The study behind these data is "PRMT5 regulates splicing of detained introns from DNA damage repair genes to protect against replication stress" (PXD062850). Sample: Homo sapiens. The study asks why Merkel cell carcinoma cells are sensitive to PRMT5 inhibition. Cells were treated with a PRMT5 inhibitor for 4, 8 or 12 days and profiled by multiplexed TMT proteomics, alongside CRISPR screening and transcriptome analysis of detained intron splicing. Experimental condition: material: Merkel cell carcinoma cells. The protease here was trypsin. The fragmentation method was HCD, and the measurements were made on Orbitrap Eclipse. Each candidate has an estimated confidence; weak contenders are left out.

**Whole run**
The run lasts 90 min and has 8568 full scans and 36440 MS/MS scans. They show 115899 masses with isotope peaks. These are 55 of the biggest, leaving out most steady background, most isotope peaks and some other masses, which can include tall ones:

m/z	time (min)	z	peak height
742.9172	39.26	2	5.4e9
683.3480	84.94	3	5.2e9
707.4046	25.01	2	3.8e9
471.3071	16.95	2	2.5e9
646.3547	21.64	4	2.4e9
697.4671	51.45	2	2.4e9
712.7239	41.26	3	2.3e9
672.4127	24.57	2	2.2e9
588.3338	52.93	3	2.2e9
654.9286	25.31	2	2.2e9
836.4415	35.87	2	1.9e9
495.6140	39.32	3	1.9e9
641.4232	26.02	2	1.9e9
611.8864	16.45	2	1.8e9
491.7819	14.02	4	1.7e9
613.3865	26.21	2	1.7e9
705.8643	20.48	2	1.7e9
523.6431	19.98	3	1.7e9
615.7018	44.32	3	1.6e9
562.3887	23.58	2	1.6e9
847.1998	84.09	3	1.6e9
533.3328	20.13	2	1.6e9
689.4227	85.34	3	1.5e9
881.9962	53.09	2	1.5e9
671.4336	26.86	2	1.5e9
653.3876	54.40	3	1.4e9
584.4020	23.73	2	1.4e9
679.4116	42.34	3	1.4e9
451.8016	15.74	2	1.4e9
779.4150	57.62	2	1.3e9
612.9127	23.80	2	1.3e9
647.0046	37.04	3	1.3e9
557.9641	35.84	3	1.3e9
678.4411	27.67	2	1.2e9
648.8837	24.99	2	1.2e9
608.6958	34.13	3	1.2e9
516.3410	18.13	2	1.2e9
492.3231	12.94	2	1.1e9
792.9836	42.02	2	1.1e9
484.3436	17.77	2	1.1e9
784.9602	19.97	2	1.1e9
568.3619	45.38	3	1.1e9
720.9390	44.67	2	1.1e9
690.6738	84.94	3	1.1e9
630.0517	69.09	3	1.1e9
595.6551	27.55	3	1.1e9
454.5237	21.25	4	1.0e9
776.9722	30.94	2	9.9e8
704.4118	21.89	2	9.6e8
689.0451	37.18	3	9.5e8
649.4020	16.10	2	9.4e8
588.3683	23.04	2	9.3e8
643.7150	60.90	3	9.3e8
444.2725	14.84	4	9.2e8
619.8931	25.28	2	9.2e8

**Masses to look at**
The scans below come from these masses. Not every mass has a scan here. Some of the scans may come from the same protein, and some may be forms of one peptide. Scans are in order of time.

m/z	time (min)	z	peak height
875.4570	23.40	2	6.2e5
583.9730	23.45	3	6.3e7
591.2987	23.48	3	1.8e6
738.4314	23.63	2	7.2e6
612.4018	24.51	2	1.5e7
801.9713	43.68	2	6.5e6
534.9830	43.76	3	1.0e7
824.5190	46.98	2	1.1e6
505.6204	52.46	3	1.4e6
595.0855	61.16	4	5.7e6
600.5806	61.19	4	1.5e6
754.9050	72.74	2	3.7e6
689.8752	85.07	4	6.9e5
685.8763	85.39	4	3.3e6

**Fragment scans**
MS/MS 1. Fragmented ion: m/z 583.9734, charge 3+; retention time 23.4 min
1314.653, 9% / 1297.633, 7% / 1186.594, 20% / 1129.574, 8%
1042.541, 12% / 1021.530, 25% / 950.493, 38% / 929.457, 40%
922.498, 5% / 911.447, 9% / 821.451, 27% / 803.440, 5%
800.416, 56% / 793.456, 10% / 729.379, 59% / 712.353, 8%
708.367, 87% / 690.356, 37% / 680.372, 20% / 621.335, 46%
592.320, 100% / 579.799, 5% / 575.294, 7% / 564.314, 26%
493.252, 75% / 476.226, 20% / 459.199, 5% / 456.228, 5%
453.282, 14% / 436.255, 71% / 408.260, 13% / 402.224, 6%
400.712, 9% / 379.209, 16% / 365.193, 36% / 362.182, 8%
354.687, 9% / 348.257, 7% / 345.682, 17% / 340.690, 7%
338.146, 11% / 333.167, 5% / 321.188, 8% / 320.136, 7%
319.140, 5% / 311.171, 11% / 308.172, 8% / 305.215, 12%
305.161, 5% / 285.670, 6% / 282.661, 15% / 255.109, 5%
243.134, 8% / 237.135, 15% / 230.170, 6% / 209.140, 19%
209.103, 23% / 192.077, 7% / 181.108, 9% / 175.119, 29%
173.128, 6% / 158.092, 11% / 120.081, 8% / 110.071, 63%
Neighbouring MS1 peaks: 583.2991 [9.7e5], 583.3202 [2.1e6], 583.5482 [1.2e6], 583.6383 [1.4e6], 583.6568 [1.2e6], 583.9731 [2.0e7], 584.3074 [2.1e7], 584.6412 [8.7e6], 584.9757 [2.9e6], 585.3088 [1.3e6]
Assigned peaks:
110.07,imm H
120.08,imm F
158.09,y1-NH3
175.12,y1
181.11,internal-AH-CO
209.10,internal-AH
209.14,internal-HV-CO
237.14,internal-HV
243.13,internal-LE
305.16,y2-NH3
305.22,whole tag
308.17,internal-AHV
319.14,internal-NGF
320.14,internal-EAH-H2O
338.15,internal-EAH
362.18,y3-NH3
365.19,y6++
379.21,y3
400.71,y7++
408.26,a1
436.26,b1
456.23,y8-H2O++
476.23,y4-NH3
493.25,y4
564.31,b2
575.29,y5-NH3
579.80,b8++
592.32,y5
621.34,b3
680.37,a4
690.36,b4-H2O
708.37,b4
712.35,y6-NH3
729.38,y6
793.46,a5
800.42,y7
803.44,b5-H2O
821.45,b5
911.45,y8-H2O
922.50,a6
929.46,y8
950.49,b6
1021.53,b7
1042.54,y9
1129.57,y10
1186.59,y11
1297.63,y12-NH3
1314.65,y12
Peptide matches: {"(tmtpro)-MQGSLEAHVNGFR": 0.99}

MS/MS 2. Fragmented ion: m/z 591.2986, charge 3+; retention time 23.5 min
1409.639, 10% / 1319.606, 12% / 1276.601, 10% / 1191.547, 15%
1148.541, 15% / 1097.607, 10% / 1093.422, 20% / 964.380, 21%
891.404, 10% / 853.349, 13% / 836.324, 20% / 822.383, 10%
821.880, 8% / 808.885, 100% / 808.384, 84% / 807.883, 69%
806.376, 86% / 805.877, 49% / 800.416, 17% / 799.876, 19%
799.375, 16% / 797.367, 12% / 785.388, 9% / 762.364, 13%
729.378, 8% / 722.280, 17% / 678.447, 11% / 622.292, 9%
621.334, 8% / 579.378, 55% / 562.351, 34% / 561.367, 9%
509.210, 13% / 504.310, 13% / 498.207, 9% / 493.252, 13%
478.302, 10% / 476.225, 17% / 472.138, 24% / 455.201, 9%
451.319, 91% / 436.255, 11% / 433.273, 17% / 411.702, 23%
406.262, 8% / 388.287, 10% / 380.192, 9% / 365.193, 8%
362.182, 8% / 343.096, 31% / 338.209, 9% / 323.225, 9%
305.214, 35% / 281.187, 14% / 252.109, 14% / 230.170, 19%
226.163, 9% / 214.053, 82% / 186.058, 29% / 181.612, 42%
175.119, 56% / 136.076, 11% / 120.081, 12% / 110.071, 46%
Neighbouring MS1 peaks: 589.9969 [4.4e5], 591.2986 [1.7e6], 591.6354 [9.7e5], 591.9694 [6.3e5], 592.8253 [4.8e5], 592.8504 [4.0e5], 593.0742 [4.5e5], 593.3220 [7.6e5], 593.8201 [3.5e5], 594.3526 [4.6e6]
Compared with scan 1, this peptide measures about 21.98 Da heavier. Shared peaks include scan 1's b1, b3, y1, y4, y6, y6++ and y7.
Assigned peaks:
110.07,imm H
120.08,imm F
175.12,y1
305.21,whole tag
362.18,y3-NH3
365.19,y6++
436.26,b1
476.23,y8++
493.25,y4
621.33,b3
729.38,y6
800.42,y7
1191.55,y11-NH3
1319.61,y12-NH3
Peptide matches: {"(tmtpro)-MQGSLEAHVNGFR, carrying a sodium ion in place of a proton (+21.982 Da) at an undetermined site": 0.75}

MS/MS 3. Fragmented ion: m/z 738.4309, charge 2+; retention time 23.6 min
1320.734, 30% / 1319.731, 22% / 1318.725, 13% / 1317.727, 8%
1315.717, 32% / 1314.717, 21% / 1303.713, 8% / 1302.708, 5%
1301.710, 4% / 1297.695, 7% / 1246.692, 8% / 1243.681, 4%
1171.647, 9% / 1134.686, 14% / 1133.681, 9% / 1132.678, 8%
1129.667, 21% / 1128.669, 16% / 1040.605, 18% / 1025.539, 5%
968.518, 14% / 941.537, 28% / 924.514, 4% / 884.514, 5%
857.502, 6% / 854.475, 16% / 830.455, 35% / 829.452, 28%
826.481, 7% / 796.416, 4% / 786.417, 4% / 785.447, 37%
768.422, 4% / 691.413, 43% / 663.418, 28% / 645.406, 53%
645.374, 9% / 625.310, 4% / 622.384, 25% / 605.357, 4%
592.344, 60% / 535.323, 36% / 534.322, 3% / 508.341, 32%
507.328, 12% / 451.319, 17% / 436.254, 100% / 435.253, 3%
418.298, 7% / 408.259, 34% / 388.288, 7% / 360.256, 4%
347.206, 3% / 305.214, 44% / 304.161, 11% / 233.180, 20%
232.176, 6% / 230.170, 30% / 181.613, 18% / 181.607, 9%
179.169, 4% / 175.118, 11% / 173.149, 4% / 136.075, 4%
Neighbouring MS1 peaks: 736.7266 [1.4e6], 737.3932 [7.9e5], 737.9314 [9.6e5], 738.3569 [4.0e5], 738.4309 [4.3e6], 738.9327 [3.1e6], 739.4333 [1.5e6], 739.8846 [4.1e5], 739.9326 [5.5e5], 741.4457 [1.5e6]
Assigned peaks:
136.08,imm Y
305.21,whole tag
408.26,a1
436.25,b1
451.32,y1
507.33,a2
508.34,y2
535.32,b2
592.34,b3
605.36,y3-NH3
622.38,y3
663.42,a4
691.41,b4
768.42,y4-NH3
785.45,y4
826.48,a5
854.48,b5
884.51,y5
924.51,y6-NH3
941.54,y6
968.52,b6
1025.54,b7
1040.61,y7
Peptide matches: {"(tmtpro)-MVGVYNGK(tmtpro)": 0.99}

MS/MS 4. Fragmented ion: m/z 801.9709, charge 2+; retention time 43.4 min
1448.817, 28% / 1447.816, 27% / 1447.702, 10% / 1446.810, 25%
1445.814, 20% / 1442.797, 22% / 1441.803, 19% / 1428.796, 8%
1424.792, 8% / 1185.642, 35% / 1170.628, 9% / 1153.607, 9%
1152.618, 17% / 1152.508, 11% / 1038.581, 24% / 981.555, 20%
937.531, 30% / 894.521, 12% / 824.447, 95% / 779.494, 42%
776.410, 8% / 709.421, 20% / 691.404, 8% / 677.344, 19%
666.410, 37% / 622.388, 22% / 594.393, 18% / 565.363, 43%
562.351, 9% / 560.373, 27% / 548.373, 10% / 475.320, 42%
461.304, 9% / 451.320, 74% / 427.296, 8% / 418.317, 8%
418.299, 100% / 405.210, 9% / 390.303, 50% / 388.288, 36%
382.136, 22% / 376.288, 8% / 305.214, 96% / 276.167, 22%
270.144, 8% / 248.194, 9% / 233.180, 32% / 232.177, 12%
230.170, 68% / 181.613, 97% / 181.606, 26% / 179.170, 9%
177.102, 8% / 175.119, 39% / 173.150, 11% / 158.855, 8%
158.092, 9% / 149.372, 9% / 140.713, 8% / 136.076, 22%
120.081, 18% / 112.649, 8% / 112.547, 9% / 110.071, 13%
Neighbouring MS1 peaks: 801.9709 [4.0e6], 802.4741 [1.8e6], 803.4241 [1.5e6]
Assigned peaks:
120.08,imm F
305.21,whole tag
390.30,a1
418.30,b1
451.32,y1
475.32,b2
565.36,y2
594.39,a3
622.39,b3
666.41,y3
691.40,b4-H2O
709.42,b4
779.49,y4
824.45,b5
894.52,y5
937.53,b6
981.56,y6
1038.58,b7
1152.62,b8
1185.64,y8
Peptide matches: {"(tmtpro)-LGFSDLTNK(tmtpro)": 0.99}

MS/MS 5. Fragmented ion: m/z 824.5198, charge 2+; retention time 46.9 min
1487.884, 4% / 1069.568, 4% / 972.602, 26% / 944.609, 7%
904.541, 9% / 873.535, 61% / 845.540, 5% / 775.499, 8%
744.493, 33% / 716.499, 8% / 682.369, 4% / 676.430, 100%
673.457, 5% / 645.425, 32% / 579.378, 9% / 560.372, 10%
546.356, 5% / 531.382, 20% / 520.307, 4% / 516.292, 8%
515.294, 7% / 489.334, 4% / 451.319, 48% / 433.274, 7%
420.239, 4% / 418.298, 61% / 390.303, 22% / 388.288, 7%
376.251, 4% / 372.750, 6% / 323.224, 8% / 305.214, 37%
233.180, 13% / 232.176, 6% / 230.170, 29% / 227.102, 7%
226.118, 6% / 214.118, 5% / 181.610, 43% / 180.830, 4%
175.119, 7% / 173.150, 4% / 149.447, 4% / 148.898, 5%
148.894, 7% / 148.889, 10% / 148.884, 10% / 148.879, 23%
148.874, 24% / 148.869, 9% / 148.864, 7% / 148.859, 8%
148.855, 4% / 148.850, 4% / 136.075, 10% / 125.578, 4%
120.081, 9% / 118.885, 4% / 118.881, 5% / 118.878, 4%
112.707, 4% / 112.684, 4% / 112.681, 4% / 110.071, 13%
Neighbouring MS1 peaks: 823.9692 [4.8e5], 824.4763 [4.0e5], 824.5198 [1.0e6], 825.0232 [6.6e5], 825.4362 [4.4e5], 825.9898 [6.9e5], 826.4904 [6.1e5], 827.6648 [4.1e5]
Assigned peaks:
214.12,internal-NV
226.12,internal-PQ
305.21,whole tag
390.30,a1
418.30,b1
451.32,y1
531.38,b2
579.38,y2
645.43,b3
676.43,y3
716.50,a4
744.49,b4
775.50,y4
845.54,a5
873.54,b5
904.54,y5
944.61,a6
972.60,b6
Peptide matches: {"(tmtpro)-LLNVEVPQK(tmtpro)": 0.99}

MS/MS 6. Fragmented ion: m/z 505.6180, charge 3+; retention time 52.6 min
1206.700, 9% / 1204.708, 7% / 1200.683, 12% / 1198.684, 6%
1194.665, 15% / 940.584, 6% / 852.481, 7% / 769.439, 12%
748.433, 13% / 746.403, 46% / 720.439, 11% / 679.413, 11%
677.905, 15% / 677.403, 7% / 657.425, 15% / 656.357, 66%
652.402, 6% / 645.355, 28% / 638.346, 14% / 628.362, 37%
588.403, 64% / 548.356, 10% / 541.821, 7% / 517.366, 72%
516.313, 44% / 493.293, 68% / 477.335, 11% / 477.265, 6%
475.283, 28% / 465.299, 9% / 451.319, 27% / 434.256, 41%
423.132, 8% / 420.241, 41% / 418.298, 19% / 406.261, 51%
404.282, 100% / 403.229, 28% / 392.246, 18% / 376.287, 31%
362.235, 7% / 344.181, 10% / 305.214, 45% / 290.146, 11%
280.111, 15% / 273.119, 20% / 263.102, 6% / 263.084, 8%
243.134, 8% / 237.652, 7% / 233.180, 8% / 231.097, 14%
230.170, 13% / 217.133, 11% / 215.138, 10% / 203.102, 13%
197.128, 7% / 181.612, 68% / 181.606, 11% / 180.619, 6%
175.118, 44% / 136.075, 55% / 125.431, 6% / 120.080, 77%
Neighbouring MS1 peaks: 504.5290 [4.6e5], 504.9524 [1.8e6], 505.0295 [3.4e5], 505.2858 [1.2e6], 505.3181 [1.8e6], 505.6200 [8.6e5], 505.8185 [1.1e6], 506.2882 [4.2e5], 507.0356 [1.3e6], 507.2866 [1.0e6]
Assigned peaks:
136.08,imm Y
175.12,y1
273.12,y2-NH3
290.15,y2
305.21,whole tag
344.18,internal-LTE
403.23,y3
406.26,b1
465.30,a2
475.28,b2-H2O
493.29,b2
516.31,y4
628.36,a3
638.35,b3-H2O
645.36,y5
656.36,b3
746.40,y6
769.44,b4
852.48,b5-H2O
Peptide matches: {"(tmtpro)-TSYLTELIDR": 0.99}

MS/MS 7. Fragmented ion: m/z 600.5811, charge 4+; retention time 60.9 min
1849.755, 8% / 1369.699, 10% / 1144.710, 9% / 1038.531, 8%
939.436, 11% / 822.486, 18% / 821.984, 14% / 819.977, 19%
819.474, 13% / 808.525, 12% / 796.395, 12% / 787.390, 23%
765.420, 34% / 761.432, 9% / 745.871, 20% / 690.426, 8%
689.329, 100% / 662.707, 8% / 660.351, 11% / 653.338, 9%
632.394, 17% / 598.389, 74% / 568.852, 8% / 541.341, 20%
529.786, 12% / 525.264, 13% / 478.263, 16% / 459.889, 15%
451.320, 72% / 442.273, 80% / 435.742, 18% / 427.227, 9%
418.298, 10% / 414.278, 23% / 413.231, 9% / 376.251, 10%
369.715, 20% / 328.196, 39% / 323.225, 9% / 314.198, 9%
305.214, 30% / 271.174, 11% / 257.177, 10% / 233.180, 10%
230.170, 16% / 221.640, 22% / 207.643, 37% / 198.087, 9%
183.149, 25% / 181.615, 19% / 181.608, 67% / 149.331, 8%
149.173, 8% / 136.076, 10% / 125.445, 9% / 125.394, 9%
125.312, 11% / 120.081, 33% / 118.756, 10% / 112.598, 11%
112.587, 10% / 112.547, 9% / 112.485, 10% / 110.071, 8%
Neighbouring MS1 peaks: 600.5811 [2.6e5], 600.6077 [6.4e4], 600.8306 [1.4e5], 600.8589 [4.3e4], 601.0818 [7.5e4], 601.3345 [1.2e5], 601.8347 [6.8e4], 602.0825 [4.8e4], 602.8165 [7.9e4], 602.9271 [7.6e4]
Assigned peaks:
110.07,imm H
120.08,imm F
221.64,b1++
271.17,b2++
305.21,whole tag
328.20,b3++
369.72,b4-H2O++
414.28,a1
427.23,b5-NH3++
435.74,b5++
442.27,b1
451.32,y1
541.34,b2
598.39,y2
660.35,y8++
689.33,b9++
745.87,b10++
765.42,y10++
787.39,b11-H2O++
796.40,b11++
808.53,y4
Peptide matches: {"(tmtpro)-HVNTNPLC(cam)DLTPIFK(tmtpro), carrying a sodium ion in place of a proton (+21.982 Da) at an undetermined site": 0.90}

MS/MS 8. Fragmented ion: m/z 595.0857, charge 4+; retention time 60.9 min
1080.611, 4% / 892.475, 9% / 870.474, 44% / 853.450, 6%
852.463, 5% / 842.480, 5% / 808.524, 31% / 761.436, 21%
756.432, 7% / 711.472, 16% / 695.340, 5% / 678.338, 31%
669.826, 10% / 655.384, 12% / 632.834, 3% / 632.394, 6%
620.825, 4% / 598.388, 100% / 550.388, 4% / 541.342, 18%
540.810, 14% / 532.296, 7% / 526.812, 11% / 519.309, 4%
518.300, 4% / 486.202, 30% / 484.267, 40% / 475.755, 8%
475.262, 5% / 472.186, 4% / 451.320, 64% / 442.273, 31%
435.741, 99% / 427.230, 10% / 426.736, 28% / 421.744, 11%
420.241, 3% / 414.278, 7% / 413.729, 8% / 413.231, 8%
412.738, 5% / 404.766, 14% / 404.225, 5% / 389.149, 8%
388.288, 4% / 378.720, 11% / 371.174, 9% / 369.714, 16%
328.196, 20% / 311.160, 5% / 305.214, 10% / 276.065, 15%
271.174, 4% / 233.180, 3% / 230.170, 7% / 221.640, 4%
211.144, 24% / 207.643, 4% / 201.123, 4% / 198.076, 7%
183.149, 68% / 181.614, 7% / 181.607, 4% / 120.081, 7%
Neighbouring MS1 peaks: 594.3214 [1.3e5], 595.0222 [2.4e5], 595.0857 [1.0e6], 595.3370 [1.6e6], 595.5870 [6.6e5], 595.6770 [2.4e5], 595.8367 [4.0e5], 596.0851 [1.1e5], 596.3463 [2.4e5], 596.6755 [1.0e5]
Compared with scan 7, the neutral mass is about 21.98 Da lighter. Recurring here: scan 7's b1++, b2, b2++, b3++, b5++, y1, y2 and y4. Moved by the same mass, divided by the ion's charge: that scan's b9++ to 678.34.
Assigned peaks:
120.08,imm F
183.15,internal-PL-CO
211.14,internal-PL
221.64,b1++
271.17,b2++
276.07,internal-C(cam)D
305.21,whole tag
328.20,b3++
369.71,b4-H2O++
371.17,internal-PLC(cam)
378.72,b4++
389.15,internal-LC(cam)D
404.77,y4++
414.28,a1
426.74,b5-H2O++
427.23,b5-NH3++
435.74,b5++
442.27,b1
451.32,y1
475.26,b6-H2O++
475.76,b6-NH3++
484.27,b6++
486.20,internal-PLC(cam)D
532.30,b7-NH3++
540.81,b7++
541.34,b2
598.39,y2
620.83,b8++
655.38,b3
669.83,b9-NH3++
678.34,b9++
711.47,y3
756.43,b4
808.52,y4
842.48,a5
852.46,b5-H2O
853.45,b5-NH3
870.47,b5
1080.61,b7
Peptide matches: {"(tmtpro)-HVNTNPLC(cam)DLTPIFK(tmtpro)": 0.99}

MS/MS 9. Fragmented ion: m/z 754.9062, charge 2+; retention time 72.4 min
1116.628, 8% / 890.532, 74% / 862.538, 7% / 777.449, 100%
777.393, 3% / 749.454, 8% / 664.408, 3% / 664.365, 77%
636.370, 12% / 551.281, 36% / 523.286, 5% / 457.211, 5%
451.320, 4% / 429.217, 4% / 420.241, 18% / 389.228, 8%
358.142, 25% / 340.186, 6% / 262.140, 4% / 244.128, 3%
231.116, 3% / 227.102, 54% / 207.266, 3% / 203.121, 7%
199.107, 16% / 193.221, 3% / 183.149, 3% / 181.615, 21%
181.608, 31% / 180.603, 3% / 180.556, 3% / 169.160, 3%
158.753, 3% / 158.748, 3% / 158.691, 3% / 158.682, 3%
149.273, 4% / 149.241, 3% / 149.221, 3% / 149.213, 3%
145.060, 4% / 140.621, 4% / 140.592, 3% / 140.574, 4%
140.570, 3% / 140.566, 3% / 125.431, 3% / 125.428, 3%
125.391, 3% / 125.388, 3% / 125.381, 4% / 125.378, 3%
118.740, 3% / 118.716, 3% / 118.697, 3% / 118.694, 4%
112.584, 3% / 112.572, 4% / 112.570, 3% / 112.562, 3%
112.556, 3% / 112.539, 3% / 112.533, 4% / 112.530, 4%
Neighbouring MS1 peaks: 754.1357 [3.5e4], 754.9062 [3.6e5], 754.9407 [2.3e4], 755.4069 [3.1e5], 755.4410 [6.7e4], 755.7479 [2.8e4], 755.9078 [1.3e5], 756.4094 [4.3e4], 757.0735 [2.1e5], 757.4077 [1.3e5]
Assigned peaks:
145.06,y2-H2O
199.11,internal-PE-CO
203.12,internal-MV-CO
227.10,internal-PE
231.12,internal-MV
244.13,y3-H2O
262.14,y3
340.19,internal-LPE
358.14,internal-PEM
420.24,b1
457.21,internal-PEMV
523.29,a2
551.28,b2
636.37,a3
664.37,b3
749.45,a4
777.45,b4
862.54,a5
890.53,b5
1116.63,b7
Peptide matches: {"(tmtpro)-DMIILPEMVGS": 0.99}

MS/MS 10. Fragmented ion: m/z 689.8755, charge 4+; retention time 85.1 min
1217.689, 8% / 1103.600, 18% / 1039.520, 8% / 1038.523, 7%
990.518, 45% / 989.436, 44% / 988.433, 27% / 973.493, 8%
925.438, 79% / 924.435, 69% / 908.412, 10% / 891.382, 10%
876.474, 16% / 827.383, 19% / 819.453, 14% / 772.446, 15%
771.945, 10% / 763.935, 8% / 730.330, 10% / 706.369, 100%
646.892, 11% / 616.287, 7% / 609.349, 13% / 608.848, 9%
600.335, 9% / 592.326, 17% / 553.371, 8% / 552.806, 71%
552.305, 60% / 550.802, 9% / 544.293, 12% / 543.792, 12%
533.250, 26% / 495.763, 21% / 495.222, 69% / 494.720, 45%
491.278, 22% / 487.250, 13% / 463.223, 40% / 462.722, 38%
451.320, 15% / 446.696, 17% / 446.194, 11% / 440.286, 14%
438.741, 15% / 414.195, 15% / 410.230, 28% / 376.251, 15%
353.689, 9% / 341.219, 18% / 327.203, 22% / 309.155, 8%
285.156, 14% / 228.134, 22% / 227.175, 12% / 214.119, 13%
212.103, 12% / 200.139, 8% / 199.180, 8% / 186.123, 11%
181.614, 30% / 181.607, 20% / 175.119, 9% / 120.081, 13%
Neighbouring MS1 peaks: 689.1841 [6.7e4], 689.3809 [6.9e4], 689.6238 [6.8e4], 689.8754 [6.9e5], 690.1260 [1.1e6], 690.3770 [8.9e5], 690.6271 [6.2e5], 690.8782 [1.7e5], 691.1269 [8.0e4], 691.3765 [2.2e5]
Assigned peaks:
175.12,y1
285.16,internal-NLG
309.16,internal-PPN
327.20,internal-LNV
341.22,internal-NIL
376.25,b1
414.20,y7-CH4SO++
440.29,internal-LLNV
446.19,y7++
462.72,y8-CH4SO++
463.22,y8-CH4SO++ iso1
491.28,b2
494.72,y8++
533.25,y4
592.33,b3
616.29,y5-CH4SO
706.37,b4
730.33,y6-CH4SO
819.45,b5
827.38,y7-CH4SO
876.47,b6
891.38,y7
924.44,y8-CH4SO
925.44,y8-CH4SO iso1
973.49,b7-NH3
988.43,y8
990.52,b7
1103.60,b8
Peptide matches: {"(tmtpro)-ADTNLGNILLNVLIPPNM(ox)PC(cam)TR": 0.99}

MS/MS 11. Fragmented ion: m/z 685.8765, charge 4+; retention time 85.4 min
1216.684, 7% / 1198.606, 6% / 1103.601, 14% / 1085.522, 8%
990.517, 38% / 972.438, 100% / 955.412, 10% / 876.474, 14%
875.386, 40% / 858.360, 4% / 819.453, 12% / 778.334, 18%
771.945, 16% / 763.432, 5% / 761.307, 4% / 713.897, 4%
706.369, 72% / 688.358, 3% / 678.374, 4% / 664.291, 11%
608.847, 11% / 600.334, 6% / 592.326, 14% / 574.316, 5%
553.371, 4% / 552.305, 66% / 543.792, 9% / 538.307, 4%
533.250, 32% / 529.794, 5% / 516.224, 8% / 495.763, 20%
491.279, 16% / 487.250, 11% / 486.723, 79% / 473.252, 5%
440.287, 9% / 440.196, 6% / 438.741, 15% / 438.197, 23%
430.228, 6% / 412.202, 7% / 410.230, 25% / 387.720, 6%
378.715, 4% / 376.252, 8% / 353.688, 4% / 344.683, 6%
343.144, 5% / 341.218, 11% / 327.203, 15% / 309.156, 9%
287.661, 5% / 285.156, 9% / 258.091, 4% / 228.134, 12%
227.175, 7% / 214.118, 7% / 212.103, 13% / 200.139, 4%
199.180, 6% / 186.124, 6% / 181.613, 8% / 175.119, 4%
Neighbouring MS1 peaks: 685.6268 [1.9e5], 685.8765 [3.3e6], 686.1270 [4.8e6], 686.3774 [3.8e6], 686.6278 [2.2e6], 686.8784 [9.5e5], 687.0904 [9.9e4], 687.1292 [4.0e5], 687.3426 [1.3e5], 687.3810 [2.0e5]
Compared with scan 10, the neutral mass is about 16.00 Da lighter. The peaks in common include that scan's b3, b4, b5, b6, b7, b8, y1 and y4. Moved by the same mass, divided by the ion's charge: that scan's y7 to 875.39, y7++ to 438.20, y8 to 972.44, y8++ to 486.72.
Assigned peaks:
175.12,y1
186.12,internal-NV-CO
199.18,internal-IL-CO
200.14,internal-NL-CO
212.10,internal-PN
214.12,internal-NV
227.18,internal-IL
228.13,internal-NL
258.09,internal-PC(cam)
285.16,internal-NLG
309.16,internal-PPN
327.20,internal-LNV
341.22,internal-NIL
343.14,internal-PNM
376.25,b1
438.20,y7++
440.20,internal-PPNM
440.29,internal-LLNV
486.72,y8++
491.28,b2
516.22,y4-NH3
533.25,y4
574.32,b3-H2O
592.33,b3
664.29,y5
678.37,a4
688.36,b4-H2O
706.37,b4
761.31,y6-NH3
778.33,y6
819.45,b5
858.36,y7-NH3
875.39,y7
876.47,b6
955.41,y8-NH3
972.44,y8
990.52,b7
1085.52,y9
1103.60,b8
1198.61,y10
1216.68,b9
Peptide matches: {"(tmtpro)-ADTNLGNILLNVLIPPNMPC(cam)TR": 0.99}

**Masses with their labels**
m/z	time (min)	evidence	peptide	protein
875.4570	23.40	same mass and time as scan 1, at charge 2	(tmtpro)-MQGSLEAHVNGFR	SUPT16H
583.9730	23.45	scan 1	(tmtpro)-MQGSLEAHVNGFR	SUPT16H
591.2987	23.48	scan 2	(tmtpro)-MQGSLEAHVNGFR and a sodium ion in place of a proton (+21.982 Da), position not fixed by the fragments (uncertain)	SUPT16H, if the peptide is right
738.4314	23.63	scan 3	(tmtpro)-MVGVYNGK(tmtpro)	RPS15
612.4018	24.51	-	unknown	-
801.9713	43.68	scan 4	(tmtpro)-LGFSDLTNK(tmtpro)	SUPT16H
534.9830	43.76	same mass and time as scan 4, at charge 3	(tmtpro)-LGFSDLTNK(tmtpro)	SUPT16H
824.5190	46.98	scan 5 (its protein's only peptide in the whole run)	(tmtpro)-LLNVEVPQK(tmtpro)	INCENP (rests on one peptide)
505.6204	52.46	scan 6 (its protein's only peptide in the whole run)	(tmtpro)-TSYLTELIDR	STK24 (or a close relative) (rests on one peptide)
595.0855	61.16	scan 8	(tmtpro)-HVNTNPLC(cam)DLTPIFK(tmtpro)	NUP50
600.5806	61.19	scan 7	(tmtpro)-HVNTNPLC(cam)DLTPIFK(tmtpro) plus a sodium ion in place of a proton (+21.982 Da), site not determined	NUP50
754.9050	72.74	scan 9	(tmtpro)-DMIILPEMVGS	RPS15
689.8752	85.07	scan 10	(tmtpro)-ADTNLGNILLNVLIPPNM(ox)PC(cam)TR	NUP50
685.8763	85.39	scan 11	(tmtpro)-ADTNLGNILLNVLIPPNMPC(cam)TR	NUP50

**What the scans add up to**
- Scans 1 and 4: 2 peptides of FACT complex subunit SPT16 (SUPT16H, Q9Y5B9). These scans cover residues 381-389 and 676-688 of its 1047 residues. Scan 2 may belong here too.
- Scans 3 and 9: 2 peptides of Small ribosomal subunit protein uS19 (RPS15, P62841). These scans cover residues 82-100 of its 145 residues.
- Scans 7, 8, 10 and 11: 2 peptides of Nuclear pore complex protein Nup50 (NUP50, Q9UKX7). These scans cover residues 174-188 and 397-418 of its 468 residues.